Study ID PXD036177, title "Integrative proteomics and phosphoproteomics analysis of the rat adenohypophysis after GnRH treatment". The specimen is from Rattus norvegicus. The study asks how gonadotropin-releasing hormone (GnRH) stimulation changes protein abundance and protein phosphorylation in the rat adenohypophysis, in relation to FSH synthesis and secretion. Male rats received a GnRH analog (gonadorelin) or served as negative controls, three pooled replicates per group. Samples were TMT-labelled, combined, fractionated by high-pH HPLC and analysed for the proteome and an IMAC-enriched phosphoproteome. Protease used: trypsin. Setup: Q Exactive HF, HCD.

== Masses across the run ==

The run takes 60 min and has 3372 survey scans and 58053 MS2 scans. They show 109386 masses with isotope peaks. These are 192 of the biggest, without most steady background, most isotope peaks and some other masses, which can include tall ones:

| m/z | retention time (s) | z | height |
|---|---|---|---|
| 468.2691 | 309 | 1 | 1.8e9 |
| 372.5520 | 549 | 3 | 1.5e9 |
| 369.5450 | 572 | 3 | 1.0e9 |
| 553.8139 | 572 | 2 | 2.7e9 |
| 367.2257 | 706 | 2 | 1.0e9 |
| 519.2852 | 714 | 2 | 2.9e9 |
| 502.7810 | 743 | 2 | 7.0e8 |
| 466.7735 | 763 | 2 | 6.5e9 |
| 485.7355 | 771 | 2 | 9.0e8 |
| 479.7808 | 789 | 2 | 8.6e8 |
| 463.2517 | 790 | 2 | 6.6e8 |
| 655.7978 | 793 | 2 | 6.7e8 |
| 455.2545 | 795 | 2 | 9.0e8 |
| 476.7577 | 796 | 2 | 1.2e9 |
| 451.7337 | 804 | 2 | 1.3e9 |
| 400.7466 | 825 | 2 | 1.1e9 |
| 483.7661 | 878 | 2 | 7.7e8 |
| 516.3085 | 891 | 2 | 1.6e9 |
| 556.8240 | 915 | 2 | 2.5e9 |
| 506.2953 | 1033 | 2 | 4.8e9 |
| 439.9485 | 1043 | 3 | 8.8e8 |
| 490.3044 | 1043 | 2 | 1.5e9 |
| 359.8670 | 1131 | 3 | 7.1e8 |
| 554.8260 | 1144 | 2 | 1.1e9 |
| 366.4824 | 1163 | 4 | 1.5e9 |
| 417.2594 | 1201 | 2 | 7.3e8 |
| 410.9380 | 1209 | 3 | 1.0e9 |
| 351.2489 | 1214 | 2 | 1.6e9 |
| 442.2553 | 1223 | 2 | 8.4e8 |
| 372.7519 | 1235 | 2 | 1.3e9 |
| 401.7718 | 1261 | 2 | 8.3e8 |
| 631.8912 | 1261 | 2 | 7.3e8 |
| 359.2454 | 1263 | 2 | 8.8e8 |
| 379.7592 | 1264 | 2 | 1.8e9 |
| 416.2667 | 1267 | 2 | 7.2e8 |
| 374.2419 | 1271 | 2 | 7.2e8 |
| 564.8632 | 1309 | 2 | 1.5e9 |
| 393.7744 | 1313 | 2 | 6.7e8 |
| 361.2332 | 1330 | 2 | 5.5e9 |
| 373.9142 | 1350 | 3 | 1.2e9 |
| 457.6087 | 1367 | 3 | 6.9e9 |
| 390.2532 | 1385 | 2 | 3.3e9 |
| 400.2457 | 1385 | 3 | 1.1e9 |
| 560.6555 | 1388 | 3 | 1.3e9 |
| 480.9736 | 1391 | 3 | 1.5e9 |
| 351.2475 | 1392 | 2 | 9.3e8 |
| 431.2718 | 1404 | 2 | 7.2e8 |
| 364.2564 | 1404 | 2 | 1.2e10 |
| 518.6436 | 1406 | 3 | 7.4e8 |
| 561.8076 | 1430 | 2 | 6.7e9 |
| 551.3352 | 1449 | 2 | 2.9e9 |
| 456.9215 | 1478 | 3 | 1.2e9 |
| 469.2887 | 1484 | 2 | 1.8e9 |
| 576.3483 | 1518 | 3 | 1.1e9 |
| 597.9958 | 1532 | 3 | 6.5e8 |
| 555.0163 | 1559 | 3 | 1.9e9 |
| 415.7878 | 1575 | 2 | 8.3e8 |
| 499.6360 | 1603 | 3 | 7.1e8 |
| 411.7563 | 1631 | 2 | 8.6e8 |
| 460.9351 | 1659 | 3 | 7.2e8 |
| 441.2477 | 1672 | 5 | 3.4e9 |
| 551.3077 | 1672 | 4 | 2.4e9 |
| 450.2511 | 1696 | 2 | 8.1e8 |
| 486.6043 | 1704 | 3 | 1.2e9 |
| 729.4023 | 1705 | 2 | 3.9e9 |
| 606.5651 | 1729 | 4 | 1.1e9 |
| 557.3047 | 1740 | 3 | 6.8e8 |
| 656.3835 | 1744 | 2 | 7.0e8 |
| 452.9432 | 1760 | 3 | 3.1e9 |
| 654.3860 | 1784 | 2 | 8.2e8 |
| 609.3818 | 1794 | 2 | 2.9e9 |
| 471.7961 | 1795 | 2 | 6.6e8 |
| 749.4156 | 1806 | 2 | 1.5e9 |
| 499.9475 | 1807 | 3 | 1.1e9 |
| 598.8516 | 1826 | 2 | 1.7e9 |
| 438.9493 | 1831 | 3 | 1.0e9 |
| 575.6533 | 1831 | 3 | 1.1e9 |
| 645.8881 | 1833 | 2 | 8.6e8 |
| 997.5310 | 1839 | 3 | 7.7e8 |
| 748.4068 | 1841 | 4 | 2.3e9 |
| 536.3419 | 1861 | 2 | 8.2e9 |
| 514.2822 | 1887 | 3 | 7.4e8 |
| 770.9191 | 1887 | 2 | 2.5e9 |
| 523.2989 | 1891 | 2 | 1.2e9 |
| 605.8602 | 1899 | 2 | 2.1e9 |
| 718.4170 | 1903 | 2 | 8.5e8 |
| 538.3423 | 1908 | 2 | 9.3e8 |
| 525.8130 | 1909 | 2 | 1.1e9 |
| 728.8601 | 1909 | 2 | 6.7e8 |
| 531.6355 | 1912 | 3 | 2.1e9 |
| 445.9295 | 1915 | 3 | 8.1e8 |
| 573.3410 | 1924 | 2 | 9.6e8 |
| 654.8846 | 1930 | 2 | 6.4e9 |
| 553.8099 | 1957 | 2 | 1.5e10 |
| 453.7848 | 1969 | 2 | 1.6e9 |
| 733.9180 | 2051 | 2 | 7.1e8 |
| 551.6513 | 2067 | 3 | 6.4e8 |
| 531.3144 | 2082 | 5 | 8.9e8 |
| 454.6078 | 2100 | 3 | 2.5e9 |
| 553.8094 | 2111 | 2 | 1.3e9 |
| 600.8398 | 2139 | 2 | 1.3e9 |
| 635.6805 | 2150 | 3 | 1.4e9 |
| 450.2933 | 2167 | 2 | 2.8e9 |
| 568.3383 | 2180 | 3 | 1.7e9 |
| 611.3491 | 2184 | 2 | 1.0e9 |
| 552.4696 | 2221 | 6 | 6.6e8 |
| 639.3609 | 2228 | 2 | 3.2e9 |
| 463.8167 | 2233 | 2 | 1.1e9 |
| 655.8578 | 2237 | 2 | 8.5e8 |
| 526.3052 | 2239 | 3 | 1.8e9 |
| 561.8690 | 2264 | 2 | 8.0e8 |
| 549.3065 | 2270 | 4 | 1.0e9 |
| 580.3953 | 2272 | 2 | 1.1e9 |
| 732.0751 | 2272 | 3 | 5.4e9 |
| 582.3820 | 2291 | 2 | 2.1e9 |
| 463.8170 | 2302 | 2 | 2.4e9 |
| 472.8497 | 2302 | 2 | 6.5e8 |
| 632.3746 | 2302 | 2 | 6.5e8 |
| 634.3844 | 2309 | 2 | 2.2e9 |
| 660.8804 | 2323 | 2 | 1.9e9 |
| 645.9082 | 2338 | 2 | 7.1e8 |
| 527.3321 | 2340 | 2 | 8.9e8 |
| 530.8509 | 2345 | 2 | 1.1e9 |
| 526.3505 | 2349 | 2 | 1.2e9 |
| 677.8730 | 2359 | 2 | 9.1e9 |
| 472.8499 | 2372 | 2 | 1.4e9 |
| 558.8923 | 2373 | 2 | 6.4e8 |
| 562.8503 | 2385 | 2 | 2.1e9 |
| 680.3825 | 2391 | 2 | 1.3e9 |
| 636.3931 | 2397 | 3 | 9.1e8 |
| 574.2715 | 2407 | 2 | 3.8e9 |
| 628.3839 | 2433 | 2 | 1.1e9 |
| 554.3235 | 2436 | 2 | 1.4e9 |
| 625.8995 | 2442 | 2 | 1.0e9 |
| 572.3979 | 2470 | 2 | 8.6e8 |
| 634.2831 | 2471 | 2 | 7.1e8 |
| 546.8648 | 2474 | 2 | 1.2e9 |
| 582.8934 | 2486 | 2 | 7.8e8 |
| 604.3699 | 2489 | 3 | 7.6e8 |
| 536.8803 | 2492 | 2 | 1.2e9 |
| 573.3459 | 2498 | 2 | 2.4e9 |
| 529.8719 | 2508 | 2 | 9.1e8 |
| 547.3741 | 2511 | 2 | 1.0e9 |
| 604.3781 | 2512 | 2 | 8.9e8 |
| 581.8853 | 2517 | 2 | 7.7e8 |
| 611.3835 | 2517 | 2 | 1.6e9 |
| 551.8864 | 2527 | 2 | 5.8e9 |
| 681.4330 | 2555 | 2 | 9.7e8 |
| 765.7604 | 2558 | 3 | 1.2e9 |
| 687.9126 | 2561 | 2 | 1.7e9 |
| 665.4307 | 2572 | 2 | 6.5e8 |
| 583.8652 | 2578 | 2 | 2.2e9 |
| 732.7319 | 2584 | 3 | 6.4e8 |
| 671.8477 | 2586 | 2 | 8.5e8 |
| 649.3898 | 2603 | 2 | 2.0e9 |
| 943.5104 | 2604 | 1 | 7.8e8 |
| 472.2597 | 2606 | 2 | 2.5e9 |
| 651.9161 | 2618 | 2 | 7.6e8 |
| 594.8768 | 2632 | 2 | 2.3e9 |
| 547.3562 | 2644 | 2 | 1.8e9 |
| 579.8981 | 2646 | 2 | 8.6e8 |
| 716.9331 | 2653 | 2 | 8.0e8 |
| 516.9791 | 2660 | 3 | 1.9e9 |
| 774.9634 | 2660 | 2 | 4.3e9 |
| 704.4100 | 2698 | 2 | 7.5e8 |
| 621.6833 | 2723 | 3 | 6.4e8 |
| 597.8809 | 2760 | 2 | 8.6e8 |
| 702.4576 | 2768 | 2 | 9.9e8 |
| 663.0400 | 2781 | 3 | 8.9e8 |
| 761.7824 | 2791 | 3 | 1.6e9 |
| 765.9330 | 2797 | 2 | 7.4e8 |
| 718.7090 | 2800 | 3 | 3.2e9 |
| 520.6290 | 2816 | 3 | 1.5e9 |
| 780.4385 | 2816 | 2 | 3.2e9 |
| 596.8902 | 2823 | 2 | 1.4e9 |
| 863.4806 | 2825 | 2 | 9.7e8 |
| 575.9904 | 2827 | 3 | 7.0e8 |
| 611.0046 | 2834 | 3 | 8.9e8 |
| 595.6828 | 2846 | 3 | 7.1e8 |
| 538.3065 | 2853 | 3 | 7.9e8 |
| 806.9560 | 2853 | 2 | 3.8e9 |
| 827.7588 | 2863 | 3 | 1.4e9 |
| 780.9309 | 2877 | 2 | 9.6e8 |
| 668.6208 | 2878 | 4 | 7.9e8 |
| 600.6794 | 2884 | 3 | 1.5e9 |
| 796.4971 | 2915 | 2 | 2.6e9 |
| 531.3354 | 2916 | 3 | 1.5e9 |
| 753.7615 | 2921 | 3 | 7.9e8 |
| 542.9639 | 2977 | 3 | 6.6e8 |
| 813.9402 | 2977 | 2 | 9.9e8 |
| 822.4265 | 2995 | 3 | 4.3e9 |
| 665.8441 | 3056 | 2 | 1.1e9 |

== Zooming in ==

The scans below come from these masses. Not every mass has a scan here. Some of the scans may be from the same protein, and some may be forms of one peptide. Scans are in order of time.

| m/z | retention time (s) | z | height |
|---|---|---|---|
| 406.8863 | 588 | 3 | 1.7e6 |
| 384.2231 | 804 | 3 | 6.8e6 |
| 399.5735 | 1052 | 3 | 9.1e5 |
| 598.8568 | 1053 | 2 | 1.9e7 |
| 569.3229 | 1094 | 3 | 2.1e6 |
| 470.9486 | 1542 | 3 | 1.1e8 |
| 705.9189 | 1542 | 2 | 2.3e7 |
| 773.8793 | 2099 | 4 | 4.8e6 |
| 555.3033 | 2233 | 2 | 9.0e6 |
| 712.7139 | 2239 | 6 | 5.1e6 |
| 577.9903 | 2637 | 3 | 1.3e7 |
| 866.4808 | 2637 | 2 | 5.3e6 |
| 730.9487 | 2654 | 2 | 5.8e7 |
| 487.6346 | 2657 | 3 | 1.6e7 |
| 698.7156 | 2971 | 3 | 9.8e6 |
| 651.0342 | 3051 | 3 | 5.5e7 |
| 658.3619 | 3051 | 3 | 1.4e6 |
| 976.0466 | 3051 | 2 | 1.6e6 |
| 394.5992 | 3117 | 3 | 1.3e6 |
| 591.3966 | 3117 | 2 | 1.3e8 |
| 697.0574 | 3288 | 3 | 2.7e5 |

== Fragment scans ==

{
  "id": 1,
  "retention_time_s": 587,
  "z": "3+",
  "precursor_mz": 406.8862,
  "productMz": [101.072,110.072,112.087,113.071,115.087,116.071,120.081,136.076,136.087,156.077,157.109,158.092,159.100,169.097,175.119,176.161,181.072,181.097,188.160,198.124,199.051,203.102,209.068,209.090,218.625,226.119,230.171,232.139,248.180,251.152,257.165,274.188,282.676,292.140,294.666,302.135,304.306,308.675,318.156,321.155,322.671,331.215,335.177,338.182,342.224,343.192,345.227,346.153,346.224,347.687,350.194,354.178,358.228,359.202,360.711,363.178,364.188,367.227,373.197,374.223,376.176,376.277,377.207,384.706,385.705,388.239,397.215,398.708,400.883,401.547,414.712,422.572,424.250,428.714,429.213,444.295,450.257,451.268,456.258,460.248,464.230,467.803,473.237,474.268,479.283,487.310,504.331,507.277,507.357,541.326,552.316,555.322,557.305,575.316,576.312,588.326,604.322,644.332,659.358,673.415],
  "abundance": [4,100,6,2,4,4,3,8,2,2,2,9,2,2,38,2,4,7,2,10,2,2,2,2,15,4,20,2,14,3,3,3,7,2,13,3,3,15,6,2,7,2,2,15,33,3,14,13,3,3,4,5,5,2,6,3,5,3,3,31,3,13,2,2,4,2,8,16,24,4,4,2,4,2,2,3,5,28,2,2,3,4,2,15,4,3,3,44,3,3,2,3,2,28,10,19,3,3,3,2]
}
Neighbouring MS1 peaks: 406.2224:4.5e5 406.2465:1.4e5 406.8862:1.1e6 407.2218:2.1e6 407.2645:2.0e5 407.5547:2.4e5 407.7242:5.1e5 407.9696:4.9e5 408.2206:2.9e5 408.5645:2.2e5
Explained peaks:
175.119: y1
274.188: y2
345.227: y3
474.268: y4
575.316: y5
450.257: b2
507.277: b3
644.332: b4
322.671: b4²⁺
373.197: b5²⁺
473.237: b7²⁺
157.109: y1-H2O
158.092: y1-NH3
257.165: y2-NH3
456.258: y4-H2O
557.305: y5-H2O
347.687: y6-H2O²⁺
364.188: b5-H2O²⁺
428.714: b6-H2O²⁺
464.230: b7-H2O²⁺
479.283: a3
400.883: precursor-H2O³⁺
302.135: TEA internal
110.072: immonium H
112.087: immonium R-NH3
136.076: immonium Y
230.171: tag ion
429.213: b6-H2O²⁺ iso1
Peptide call: [TMT6plex]-YGGHTEAVR
Estimated probability: 99%

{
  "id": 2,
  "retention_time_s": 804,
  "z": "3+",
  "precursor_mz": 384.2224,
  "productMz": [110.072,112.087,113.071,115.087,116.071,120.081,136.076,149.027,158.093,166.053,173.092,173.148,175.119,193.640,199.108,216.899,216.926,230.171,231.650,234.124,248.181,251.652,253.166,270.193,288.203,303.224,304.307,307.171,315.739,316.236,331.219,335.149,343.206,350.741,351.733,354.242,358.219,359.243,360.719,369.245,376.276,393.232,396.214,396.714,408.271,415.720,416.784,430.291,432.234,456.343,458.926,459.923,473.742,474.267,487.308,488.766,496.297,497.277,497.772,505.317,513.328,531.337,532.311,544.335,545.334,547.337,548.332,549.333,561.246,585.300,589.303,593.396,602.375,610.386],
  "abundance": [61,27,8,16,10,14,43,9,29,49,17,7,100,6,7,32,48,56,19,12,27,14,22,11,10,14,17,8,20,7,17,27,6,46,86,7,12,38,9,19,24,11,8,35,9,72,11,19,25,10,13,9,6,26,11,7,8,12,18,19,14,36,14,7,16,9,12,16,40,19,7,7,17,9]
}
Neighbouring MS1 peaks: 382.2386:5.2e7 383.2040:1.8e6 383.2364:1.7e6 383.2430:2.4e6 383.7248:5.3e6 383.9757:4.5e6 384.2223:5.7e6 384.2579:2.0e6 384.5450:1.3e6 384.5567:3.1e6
Explained peaks:
175.119: y1
288.203: y2
359.243: y3
474.267: y4
193.640: b1²⁺
549.333: b2
396.714: b4²⁺
432.234: b5²⁺
158.093: y1-NH3
270.193: y2-H2O
585.300: y5-NH3
532.311: b2-NH3
112.087: immonium R-NH3
136.076: immonium Y
230.171: tag ion
Peptide call: [TMT6plex]-RYQDAIR
Estimated probability: 99%

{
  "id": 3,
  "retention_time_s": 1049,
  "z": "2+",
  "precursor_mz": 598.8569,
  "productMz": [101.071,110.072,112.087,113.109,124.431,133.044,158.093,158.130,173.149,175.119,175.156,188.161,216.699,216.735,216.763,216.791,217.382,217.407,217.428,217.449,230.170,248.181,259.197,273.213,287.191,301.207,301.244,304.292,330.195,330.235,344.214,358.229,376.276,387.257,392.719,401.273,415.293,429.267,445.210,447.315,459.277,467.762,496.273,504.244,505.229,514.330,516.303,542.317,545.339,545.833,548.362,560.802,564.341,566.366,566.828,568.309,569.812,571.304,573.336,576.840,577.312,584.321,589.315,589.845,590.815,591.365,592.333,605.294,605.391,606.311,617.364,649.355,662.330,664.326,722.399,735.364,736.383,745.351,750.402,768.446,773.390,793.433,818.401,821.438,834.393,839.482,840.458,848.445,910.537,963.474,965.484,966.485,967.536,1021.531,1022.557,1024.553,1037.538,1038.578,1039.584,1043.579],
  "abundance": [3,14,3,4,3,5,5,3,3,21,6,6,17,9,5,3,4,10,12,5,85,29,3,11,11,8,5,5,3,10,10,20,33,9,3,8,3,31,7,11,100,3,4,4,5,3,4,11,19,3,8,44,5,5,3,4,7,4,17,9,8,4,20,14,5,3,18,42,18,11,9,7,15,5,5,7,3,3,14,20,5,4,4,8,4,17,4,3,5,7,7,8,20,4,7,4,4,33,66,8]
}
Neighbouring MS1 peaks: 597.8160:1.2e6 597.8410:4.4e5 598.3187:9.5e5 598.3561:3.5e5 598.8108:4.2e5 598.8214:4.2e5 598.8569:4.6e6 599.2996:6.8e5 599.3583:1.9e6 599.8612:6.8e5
Explained peaks:
376.276: y1
447.315: y2
548.362: y3
605.391: y4
768.446: y5
839.482: y6
910.537: y7
287.191: b1
358.229: b2
429.267: b3
592.333: b4
649.355: b5
750.402: b6
821.438: b7
259.197: a1
330.235: a2
401.273: a3
589.845: precursor-H2O²⁺
230.170: tag ion
Peptide call: [TMT6plex]-GAAYGTAK[TMT6plex]
Estimated probability: 99%

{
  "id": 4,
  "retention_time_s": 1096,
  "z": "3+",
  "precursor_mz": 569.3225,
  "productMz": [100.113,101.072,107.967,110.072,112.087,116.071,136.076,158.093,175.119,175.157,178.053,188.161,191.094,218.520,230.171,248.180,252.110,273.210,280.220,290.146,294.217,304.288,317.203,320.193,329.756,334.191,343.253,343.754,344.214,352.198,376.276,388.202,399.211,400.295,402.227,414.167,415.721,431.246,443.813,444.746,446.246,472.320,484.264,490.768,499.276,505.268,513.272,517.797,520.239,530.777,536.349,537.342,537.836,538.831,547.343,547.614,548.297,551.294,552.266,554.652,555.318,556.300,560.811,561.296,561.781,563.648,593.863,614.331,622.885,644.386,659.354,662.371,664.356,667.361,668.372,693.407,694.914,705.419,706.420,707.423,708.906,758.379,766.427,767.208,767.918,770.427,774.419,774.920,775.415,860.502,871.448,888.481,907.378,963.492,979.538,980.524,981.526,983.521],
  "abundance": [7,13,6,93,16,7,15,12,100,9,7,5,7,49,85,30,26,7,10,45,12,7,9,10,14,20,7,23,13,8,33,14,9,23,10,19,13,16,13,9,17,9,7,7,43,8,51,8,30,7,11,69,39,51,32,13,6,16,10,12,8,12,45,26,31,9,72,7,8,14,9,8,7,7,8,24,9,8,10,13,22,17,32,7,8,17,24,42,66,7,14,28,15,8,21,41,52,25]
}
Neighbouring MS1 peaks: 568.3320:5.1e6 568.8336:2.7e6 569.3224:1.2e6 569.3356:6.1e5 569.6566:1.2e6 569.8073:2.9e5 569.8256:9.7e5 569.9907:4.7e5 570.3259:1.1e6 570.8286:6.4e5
Explained peaks:
175.119: y1
290.146: y2
520.239: y4
907.378: y8
294.217: b1²⁺
343.754: b2²⁺
400.295: b3²⁺
443.813: b4²⁺
472.320: b5²⁺
536.349: b6²⁺
593.863: b7²⁺
644.386: b8²⁺
708.906: b9²⁺
766.427: b10²⁺
158.093: y1-NH3
252.110: y4-NH3²⁺
563.648: precursor-NH3³⁺
101.072: immonium Q
112.087: immonium R-NH3
230.171: tag ion
Peptide call: [TMT6plex]-K[TMT6plex]VLSGQDTEDR
Estimated probability: 99%

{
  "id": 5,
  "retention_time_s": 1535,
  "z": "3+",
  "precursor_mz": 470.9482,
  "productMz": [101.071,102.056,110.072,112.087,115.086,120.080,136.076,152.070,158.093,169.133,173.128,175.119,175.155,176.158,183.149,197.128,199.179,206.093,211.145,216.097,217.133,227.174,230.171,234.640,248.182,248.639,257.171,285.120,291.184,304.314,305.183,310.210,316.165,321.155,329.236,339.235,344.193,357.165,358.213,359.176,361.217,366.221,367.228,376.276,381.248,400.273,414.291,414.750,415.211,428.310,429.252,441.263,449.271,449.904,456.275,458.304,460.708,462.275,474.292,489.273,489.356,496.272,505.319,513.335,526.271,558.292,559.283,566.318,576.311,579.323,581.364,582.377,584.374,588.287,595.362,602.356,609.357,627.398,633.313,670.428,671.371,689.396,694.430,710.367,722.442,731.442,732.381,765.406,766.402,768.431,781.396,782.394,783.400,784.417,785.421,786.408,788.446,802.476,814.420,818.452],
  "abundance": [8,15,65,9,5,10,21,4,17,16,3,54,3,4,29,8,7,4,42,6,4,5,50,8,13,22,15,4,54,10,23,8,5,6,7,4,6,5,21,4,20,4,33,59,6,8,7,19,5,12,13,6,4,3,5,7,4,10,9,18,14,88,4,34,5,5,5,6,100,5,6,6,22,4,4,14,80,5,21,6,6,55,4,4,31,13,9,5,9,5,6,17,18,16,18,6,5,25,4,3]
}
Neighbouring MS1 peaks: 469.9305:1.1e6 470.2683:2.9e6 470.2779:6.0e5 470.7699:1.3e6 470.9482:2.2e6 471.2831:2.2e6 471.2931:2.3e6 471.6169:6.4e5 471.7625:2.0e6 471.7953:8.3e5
Explained peaks:
175.119: y1
361.217: y3
489.273: y4
576.311: y5
689.396: y6
802.476: y7
367.228: b1
496.272: b2
248.639: b2²⁺
609.357: b3
305.183: b3²⁺
722.442: b4
158.093: y1-NH3
344.193: y3-NH3
559.283: y5-NH3
339.235: a1
581.364: a3
199.179: IL-CO internal
216.097: SQ internal
227.174: IL internal
101.071: immonium Q
102.056: immonium E
110.072: immonium H
112.087: immonium R-NH3
230.171: tag ion
Peptide call: [TMT6plex]-HEILLSQSVR
Estimated probability: 99%

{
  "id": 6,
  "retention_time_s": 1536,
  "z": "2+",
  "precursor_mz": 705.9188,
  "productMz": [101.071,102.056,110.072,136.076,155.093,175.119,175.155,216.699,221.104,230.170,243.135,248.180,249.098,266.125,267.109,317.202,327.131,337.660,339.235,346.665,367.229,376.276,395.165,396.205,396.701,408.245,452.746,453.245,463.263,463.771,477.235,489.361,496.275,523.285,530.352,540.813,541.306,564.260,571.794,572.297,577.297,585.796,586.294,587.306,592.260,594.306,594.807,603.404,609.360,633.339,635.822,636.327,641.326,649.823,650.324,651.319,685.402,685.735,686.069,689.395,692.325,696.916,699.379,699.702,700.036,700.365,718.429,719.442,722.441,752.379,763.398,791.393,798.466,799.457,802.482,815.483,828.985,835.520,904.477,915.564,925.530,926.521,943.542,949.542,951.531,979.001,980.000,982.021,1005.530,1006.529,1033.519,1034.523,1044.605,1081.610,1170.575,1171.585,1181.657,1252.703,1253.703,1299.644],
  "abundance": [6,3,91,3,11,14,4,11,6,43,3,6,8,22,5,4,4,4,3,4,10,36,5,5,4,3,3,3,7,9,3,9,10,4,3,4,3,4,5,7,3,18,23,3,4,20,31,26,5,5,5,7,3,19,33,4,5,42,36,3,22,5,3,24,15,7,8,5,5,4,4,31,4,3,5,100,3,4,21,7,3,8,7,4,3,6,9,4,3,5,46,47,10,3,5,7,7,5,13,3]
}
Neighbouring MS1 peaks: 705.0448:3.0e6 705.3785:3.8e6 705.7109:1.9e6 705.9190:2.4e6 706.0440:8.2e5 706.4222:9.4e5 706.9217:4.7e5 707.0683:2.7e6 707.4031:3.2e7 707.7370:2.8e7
Same neutral mass as scan 5, in a different charge state and at about the same time. The peaks in common include that scan's b1, b2, b3, b4, y1, y6 and y7.
Explained peaks:
175.119: y1
689.395: y6
802.482: y7
915.564: y8
1044.605: y9
367.229: b1
496.275: b2
609.360: b3
722.441: b4
835.520: b5
339.235: a1
696.916: precursor-H2O²⁺
101.071: immonium Q
102.056: immonium E
110.072: immonium H
230.170: tag ion
Peptide call: [TMT6plex]-HEILLSQSVR
Estimated probability: 90%
Probably mixed in: [TMT6plex]-SC[Carbamidomethyl]SQVLEHQPDNIK[TMT6plex], charge 3, m/z 705.04; its peaks: y1 376.276, b2 477.235, y2 489.361, y3 603.404, b4 692.325, y4 718.429, b5 791.393, y5 815.483, b6 904.477, y6 943.542, b7 1033.519, b8 1170.575

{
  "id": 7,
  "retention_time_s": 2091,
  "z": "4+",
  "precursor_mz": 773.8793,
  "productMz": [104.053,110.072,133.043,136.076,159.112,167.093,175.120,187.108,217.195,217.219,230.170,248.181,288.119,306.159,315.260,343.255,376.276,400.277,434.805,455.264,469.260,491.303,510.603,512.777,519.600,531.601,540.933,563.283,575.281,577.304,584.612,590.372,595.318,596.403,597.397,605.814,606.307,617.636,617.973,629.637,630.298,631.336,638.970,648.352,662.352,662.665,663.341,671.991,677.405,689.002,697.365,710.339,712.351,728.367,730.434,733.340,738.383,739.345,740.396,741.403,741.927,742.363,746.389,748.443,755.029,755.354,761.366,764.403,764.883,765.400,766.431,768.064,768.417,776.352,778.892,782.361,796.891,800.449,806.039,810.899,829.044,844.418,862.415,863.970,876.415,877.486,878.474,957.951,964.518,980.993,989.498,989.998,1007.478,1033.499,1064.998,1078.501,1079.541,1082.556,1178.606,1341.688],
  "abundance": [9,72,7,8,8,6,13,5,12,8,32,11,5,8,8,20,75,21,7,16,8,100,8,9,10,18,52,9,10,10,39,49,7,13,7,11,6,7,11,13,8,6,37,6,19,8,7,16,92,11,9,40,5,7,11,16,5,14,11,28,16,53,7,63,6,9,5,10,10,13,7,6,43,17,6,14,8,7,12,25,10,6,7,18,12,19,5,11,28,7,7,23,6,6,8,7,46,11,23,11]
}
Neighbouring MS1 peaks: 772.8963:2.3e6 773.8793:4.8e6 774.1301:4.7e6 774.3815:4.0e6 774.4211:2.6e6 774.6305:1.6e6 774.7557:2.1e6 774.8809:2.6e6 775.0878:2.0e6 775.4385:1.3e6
Explained peaks:
376.276: y1
491.303: y2
590.372: y3
677.405: y4
748.443: y5
877.486: y6
964.518: y7
1079.541: y8
1178.606: y9
1341.688: y10
1078.501: y17²⁺
400.277: b2
596.403: b4
800.449: b6
469.260: b7²⁺
512.777: b8²⁺
577.304: b9²⁺
605.814: b10²⁺
662.352: b11²⁺
742.363: b12²⁺
810.899: b13²⁺
540.933: b13³⁺
876.415: b14²⁺
584.612: b14³⁺
957.951: b15²⁺
638.970: b15³⁺
1007.478: b16²⁺
671.991: b16³⁺
1064.998: b17²⁺
710.339: b17³⁺
739.345: b18³⁺
782.361: b19³⁺
806.039: b20³⁺
730.434: y5-H2O
159.112: SV-CO internal
187.108: SV internal
288.119: SEA internal
104.053: immonium M
110.072: immonium H
133.043: immonium C(cam)
136.076: immonium Y
230.170: tag ion
Peptide call: [TMT6plex]-GIPVM[Oxidation]GHSEGIC[Carbamidomethyl]HMYVDSEASVDK[TMT6plex]
Estimated probability: 98%

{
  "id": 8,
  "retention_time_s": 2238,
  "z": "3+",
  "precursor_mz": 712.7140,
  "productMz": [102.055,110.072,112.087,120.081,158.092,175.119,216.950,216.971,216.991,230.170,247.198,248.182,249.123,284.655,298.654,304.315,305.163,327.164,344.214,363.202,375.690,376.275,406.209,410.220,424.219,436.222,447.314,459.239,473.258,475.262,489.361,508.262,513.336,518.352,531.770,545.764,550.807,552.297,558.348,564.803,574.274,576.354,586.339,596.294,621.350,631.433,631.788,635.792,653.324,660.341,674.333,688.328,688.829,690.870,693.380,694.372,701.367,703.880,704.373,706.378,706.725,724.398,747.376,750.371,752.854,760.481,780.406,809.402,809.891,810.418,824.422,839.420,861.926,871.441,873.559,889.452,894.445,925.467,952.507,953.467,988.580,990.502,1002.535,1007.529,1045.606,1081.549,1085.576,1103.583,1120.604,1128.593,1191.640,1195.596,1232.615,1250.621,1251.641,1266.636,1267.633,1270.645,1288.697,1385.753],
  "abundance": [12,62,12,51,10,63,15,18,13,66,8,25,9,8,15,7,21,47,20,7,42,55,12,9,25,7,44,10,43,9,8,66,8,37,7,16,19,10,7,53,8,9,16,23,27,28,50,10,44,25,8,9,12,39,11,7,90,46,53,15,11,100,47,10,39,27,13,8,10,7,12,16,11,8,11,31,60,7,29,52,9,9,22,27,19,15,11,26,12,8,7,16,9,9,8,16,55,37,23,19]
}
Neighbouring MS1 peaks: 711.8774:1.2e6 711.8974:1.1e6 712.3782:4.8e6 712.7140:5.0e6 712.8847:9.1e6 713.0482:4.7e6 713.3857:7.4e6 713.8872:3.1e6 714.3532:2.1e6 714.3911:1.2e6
Explained peaks:
175.119: y1
475.262: y5
660.341: y7
747.376: y8
894.445: y9
1007.529: y10
1120.604: y11
1191.640: y12
1288.697: y13
1385.753: y14
693.380: y14²⁺
459.239: b2
596.294: b3
298.654: b3²⁺
653.324: b4
327.164: b4²⁺
750.371: b5
375.690: b5²⁺
424.219: b6²⁺
508.262: b8²⁺
1128.593: b9
564.803: b9²⁺
621.350: b10²⁺
952.507: b17²⁺
158.092: y1-NH3
990.502: y10-NH3
1103.583: y11-NH3
552.297: y11-NH3²⁺
706.378: precursor-H2O³⁺
363.202: PPPA internal
110.072: immonium H
112.087: immonium R-NH3
120.081: immonium F
230.170: tag ion
Peptide call: [TMT6plex]-DNHGPPPALLFSGQSGVGR isolated at M+1
Estimated probability: 98%

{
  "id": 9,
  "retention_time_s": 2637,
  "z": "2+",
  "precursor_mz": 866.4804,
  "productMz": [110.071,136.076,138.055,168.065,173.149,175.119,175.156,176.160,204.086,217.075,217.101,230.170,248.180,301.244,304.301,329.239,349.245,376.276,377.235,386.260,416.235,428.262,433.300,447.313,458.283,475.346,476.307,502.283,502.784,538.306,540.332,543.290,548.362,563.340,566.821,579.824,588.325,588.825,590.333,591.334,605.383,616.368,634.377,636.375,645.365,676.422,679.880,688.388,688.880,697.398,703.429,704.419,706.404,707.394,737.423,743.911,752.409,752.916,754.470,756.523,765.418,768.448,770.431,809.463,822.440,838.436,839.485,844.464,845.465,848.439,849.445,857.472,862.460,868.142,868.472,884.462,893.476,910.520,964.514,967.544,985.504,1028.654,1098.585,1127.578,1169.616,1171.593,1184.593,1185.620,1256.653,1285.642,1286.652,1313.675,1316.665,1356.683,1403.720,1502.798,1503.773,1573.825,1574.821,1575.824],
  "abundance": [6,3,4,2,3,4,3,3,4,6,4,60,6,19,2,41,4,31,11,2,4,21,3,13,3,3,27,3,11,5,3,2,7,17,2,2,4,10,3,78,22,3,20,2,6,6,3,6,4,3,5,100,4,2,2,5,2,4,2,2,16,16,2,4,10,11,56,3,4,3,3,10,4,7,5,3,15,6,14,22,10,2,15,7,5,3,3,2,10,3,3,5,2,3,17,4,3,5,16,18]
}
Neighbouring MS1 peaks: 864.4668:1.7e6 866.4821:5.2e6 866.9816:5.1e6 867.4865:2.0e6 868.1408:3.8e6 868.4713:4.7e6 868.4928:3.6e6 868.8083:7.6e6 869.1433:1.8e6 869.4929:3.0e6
Compared with scan 3, the neutral mass is about 535.25 Da heavier. Recurring here: that scan's y1, y2, y3, y4, y5, y6 and y7. Shifted by that mass: that scan's b1 to 822.440 (b6 here), b2 to 893.476 (b7 here), b3 to 964.514 (b8 here), b4 to 1127.578 (b9 here), b5 to 1184.593 (b10 here).
Explained peaks:
376.276: y1
447.313: y2
548.362: y3
605.383: y4
768.448: y5
839.485: y6
910.520: y7
967.544: y8
1098.585: y9
1169.616: y10
1256.653: y11
1403.720: y12
329.239: b1
476.307: b2
563.340: b3
634.377: b4
765.418: b5
822.440: b6
893.476: b7
964.514: b8
1127.578: b9
1184.593: b10
1285.642: b11
1356.683: b12
616.368: b4-H2O
301.244: a1
737.423: a5
857.472: precursor-H2O²⁺
136.076: immonium Y
230.170: tag ion
1286.652: b11 iso1
Peptide call: [TMT6plex]-VFSAMGAAYGTAK[TMT6plex]
Estimated probability: 99%

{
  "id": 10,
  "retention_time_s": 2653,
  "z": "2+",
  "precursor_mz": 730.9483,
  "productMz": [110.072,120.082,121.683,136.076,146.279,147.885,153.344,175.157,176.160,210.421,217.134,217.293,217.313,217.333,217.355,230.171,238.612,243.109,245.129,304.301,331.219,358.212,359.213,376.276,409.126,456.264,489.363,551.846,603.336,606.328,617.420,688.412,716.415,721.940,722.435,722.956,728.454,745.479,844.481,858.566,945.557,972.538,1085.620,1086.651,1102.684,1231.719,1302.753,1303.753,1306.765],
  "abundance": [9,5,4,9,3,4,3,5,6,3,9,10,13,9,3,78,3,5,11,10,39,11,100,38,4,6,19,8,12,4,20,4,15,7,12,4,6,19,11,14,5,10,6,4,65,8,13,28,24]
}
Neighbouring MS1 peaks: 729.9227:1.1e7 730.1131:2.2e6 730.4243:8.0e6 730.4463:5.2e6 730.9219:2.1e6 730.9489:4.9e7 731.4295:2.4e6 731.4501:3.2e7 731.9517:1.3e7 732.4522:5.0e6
Explained peaks:
376.276: y1
489.363: y2
617.420: y3
745.479: y4
858.566: y5
1102.684: y7
551.846: y7²⁺
359.213: b1
456.264: b2
603.336: b3
716.415: b4
844.481: b5
972.538: b6
1085.620: b7
728.454: y4-NH3
331.219: a1
721.940: precursor-H2O²⁺
722.435: precursor-NH3²⁺
217.134: PF-CO internal
245.129: PF internal
358.212: PFL internal
120.082: immonium F
230.171: tag ion
Peptide call: [TMT6plex]-EPFLQQLK[TMT6plex]
Estimated probability: 99%

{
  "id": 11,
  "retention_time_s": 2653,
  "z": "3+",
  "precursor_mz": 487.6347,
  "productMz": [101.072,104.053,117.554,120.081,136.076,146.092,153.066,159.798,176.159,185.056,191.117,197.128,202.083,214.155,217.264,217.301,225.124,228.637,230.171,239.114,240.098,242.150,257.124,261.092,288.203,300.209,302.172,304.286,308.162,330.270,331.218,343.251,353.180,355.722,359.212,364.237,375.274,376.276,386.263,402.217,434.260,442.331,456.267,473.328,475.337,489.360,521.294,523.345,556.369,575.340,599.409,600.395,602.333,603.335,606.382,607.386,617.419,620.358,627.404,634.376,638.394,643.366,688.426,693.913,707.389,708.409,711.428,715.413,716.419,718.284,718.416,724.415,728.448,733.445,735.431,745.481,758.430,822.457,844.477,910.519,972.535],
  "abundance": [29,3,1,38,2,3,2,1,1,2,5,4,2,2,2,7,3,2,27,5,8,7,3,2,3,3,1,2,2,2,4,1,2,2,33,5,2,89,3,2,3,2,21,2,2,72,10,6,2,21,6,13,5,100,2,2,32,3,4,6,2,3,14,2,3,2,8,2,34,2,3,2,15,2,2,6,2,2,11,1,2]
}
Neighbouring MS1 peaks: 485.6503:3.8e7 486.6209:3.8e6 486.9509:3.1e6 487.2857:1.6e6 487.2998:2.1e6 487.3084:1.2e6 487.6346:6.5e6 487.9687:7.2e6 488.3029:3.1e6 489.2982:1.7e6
The same neutral mass as scan 10, in a different charge state and at about the same time. Recurring here: scan 10's b3, b4, b5, b6, y1, y2, y3 and y4.
Explained peaks:
376.276: y1
489.360: y2
617.419: y3
745.481: y4
359.212: b1
456.267: b2
603.335: b3
716.419: b4
844.477: b5
972.535: b6
599.409: y3-H2O
600.395: y3-NH3
728.448: y4-NH3
331.218: a1
575.340: a3
688.426: a4
214.155: LQ-CO internal
242.150: LQ internal
257.124: QQ internal
101.072: immonium Q
120.081: immonium F
230.171: tag ion
Peptide call: [TMT6plex]-EPFLQQLK[TMT6plex]
Estimated probability: 99%

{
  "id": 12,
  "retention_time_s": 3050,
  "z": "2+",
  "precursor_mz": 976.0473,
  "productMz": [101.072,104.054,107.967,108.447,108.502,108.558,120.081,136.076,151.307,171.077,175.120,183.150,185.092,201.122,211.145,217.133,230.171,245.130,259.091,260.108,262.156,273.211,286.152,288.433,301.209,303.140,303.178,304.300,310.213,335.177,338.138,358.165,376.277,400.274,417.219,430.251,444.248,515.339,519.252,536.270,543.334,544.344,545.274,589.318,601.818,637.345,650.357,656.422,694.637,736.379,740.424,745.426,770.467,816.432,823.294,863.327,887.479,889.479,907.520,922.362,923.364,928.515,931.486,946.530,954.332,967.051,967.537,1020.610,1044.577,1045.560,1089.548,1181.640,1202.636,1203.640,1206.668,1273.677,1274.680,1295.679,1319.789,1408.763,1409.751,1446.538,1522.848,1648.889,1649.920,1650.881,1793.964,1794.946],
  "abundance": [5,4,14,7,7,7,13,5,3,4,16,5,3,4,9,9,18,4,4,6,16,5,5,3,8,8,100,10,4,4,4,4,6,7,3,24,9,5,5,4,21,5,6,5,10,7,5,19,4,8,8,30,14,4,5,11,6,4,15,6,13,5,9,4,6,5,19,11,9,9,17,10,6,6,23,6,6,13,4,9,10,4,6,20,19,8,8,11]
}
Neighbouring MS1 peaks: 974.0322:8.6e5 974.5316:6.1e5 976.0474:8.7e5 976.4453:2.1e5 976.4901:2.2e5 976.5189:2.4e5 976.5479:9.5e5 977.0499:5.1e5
Explained peaks:
175.120: y1
303.178: y2
519.252: y4
745.426: y6
931.486: y8
1044.577: y9
1181.640: y10
1295.679: y11
1408.763: y12
1650.881: y14
301.209: b1
430.251: b2
543.334: b3
656.422: b4
770.467: b5
907.520: b6
1020.610: b7
1206.668: b9
1648.889: b13
286.152: y2-NH3
816.432: b13-NH3²⁺
273.211: a1
515.339: a3
967.051: precursor-H2O²⁺
967.537: precursor-NH3²⁺
101.072: immonium Q
230.171: tag ion
Peptide call: [TMT6plex]-AEIINHLADLLTDQR
Estimated probability: 99%

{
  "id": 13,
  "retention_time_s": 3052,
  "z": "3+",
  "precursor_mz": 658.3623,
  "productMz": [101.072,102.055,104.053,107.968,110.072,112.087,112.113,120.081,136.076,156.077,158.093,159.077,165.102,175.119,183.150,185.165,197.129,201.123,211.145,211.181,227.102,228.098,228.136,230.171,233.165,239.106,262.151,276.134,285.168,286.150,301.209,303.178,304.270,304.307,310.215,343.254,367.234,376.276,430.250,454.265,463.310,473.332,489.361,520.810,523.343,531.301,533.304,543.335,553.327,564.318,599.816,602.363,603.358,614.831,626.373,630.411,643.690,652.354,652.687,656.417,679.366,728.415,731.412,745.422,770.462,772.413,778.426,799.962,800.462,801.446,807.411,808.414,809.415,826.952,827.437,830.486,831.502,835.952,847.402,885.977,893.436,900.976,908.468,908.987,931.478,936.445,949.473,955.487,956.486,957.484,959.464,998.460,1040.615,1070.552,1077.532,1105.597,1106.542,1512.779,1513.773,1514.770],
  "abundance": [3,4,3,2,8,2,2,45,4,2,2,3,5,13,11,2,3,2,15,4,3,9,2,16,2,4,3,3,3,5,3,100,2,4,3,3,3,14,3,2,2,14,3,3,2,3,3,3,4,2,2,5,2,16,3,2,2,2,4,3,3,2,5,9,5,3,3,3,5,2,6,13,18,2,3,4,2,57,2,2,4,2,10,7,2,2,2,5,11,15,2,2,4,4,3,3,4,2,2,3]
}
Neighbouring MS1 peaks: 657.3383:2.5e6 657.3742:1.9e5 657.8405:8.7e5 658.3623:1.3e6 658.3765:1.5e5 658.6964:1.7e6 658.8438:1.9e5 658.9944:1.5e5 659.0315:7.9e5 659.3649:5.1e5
Relative to scan 12, the neutral mass is about 21.99 Da heavier. Shared peaks include that scan's b1, b2, b3, b4, b5, y1, y2 and y6.
Explained peaks:
175.119: y1
303.178: y2
745.422: y6
772.413: y13²⁺
301.209: b1
430.250: b2
543.335: b3
656.417: b4
770.462: b5
454.265: b6²⁺
614.831: b9²⁺
835.952: b13²⁺
158.093: y1-NH3
285.168: y2-H2O
286.150: y2-NH3
936.445: y8-NH3
826.952: b13-H2O²⁺
827.437: b13-NH3²⁺
652.354: precursor-H2O³⁺
652.687: precursor-NH3³⁺
101.072: immonium Q
102.055: immonium E
110.072: immonium H
112.087: immonium R-NH3
230.171: tag ion
Peptide call: [TMT6plex]-AEIINHLADLLTDQR and a sodium ion in place of a proton (+21.982 Da), position not fixed by the fragments
Estimated probability: 90%

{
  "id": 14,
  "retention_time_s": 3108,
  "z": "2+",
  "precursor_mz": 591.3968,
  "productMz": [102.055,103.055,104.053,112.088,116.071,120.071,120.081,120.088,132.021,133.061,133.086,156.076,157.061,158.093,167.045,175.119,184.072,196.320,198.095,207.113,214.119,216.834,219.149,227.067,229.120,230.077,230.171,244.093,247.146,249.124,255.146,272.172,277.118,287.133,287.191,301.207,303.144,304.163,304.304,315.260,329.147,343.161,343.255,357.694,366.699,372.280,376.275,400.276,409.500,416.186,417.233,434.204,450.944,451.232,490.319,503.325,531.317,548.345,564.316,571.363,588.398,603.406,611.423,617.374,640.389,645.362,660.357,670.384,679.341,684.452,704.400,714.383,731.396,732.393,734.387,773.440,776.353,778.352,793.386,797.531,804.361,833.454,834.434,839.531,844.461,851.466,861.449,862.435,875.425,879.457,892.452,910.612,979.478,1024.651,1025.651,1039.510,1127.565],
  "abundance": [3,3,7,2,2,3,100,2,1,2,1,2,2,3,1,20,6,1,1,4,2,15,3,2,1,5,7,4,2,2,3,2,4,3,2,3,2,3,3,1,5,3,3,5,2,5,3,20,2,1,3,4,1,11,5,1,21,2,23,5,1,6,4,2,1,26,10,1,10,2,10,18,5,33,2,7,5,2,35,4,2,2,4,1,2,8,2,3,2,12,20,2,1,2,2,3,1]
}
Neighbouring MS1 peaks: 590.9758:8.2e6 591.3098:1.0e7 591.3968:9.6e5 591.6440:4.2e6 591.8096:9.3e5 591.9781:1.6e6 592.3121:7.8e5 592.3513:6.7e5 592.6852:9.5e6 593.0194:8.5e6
Explained peaks:
175.119: y1
272.172: y2
611.423: y5
839.531: y7
343.255: b1
571.363: b3
684.452: b4
797.531: b5
910.612: b6
158.093: y1-NH3
255.146: y2-NH3
315.260: a1
112.088: immonium R-NH3
230.171: tag ion
Peptide call: [TMT6plex]-IIDLIIPR
Estimated probability: 90%

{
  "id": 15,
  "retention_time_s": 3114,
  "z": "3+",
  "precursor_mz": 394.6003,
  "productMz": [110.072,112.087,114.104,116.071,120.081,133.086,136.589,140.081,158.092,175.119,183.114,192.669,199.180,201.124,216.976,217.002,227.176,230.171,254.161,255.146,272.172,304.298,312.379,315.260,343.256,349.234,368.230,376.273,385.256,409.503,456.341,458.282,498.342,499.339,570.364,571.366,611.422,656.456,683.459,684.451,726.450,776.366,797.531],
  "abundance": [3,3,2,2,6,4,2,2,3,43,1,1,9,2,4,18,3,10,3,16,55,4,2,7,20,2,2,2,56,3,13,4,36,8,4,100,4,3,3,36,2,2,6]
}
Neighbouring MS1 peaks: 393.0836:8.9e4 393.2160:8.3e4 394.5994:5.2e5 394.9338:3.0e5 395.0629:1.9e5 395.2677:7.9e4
The same neutral mass as scan 14, in a different charge state and at about the same time. Shared peaks include that scan's b1, b3, b4, b5, y1, y2 and y5.
Explained peaks:
175.119: y1
272.172: y2
136.589: y2²⁺
385.256: y3
498.342: y4
611.422: y5
726.450: y6
343.256: b1
456.341: b2
571.366: b3
684.451: b4
797.531: b5
158.092: y1-NH3
254.161: y2-H2O
255.146: y2-NH3
368.230: y3-NH3
315.260: a1
656.456: a4
199.180: LI-CO internal
227.176: LI internal
112.087: immonium R-NH3
230.171: tag ion
Peptide call: [TMT6plex]-IIDLIIPR
Estimated probability: 99%

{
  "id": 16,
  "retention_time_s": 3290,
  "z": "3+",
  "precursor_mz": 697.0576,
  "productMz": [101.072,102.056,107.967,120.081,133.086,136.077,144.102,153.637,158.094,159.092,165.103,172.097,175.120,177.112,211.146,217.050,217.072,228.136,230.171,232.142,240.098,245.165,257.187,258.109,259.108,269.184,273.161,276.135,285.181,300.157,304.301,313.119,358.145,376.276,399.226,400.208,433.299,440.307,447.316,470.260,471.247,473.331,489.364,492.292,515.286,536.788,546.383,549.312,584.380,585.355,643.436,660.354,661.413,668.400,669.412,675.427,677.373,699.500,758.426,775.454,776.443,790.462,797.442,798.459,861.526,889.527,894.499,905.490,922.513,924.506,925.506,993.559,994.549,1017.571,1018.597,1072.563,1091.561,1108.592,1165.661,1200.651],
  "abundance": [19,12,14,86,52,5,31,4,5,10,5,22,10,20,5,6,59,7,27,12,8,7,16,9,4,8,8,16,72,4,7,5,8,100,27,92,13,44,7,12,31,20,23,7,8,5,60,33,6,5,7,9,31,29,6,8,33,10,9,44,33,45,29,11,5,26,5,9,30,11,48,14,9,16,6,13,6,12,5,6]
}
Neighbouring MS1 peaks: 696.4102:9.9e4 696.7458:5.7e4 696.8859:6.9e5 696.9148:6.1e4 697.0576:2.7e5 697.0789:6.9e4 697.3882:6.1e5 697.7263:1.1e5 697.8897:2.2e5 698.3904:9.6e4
Explained peaks:
175.120: y1
232.142: y2
492.292: y4
549.312: y5
677.373: y6
790.462: y7
889.527: y8
1017.571: y9
440.307: b2
668.400: b4
797.442: b5
925.506: b6
1072.563: b7
1200.651: b8
158.094: y1-NH3
660.354: y6-NH3
358.145: PME internal
101.072: immonium Q
102.056: immonium E
120.081: immonium F
230.171: tag ion
Peptide call: [TMT6plex]-PLPMEQFQVIQGFIGR
Estimated probability: 99%

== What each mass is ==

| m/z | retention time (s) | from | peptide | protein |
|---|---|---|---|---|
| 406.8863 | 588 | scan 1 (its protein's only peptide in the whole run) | [TMT6plex]-YGGHTEAVR | Det1 (rests on one peptide) |
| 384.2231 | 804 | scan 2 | [TMT6plex]-RYQDAIR | Eif3l |
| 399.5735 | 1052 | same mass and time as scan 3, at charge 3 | [TMT6plex]-GAAYGTAK[TMT6plex] | Atp6v0c |
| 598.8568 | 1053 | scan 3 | [TMT6plex]-GAAYGTAK[TMT6plex] | Atp6v0c |
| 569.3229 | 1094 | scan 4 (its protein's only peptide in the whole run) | [TMT6plex]-K[TMT6plex]VLSGQDTEDR | Sft2d2 (rests on one peptide) |
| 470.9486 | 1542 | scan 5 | [TMT6plex]-HEILLSQSVR | Aldh18a1 |
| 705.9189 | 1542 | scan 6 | [TMT6plex]-HEILLSQSVR | Aldh18a1 |
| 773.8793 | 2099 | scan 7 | [TMT6plex]-GIPVM[Oxidation]GHSEGIC[Carbamidomethyl]HMYVDSEASVDK[TMT6plex] | Aldh18a1 |
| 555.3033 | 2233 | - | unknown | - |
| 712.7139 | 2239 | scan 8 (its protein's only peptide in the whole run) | [TMT6plex]-DNHGPPPALLFSGQSGVGR isolated at M+1 | Pald1 (rests on one peptide) |
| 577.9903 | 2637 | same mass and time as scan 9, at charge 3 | [TMT6plex]-VFSAMGAAYGTAK[TMT6plex] | Atp6v0c |
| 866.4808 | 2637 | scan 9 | [TMT6plex]-VFSAMGAAYGTAK[TMT6plex] | Atp6v0c |
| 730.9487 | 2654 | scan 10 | [TMT6plex]-EPFLQQLK[TMT6plex] | Eif3l |
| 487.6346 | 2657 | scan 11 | [TMT6plex]-EPFLQQLK[TMT6plex] | Eif3l |
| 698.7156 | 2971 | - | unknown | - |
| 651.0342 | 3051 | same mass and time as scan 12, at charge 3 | [TMT6plex]-AEIINHLADLLTDQR | Aldh18a1 |
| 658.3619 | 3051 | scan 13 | [TMT6plex]-AEIINHLADLLTDQR with a sodium ion in place of a proton (+21.982 Da) (unlocalised) | Aldh18a1 |
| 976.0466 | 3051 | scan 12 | [TMT6plex]-AEIINHLADLLTDQR | Aldh18a1 |
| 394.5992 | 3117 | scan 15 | [TMT6plex]-IIDLIIPR | Aldh18a1 |
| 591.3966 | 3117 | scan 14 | [TMT6plex]-IIDLIIPR | Aldh18a1 |
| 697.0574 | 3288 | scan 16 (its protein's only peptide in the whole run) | [TMT6plex]-PLPMEQFQVIQGFIGR | Pald1 (rests on one peptide) |

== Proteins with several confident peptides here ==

- Scans 2, 10 and 11: 2 peptides of Eukaryotic translation initiation factor 3 subunit L (Eif3l, A0A8I5ZLD0). These scans cover residues 385-391 and 495-502 of its 621 residues.
- Scans 3 and 9: 2 peptides of V-type proton ATPase 16 kDa proteolipid subunit c (Atp6v0c, P63081). These scans cover residues 24-36 of its 155 residues.
- Scans 5, 6, 7, 12, 13, 14 and 15: 4 peptides of Delta-1-pyrroline-5-carboxylate synthase (Aldh18a1, A0A8I6AAN3). These scans cover residues 129-138, 386-400, 551-558 and 573-596 of its 795 residues.
- Scans 8 and 16: 2 peptides of Paladin (Pald1, D3ZCT5). These scans cover residues 301-319 and 350-365 of its 857 residues.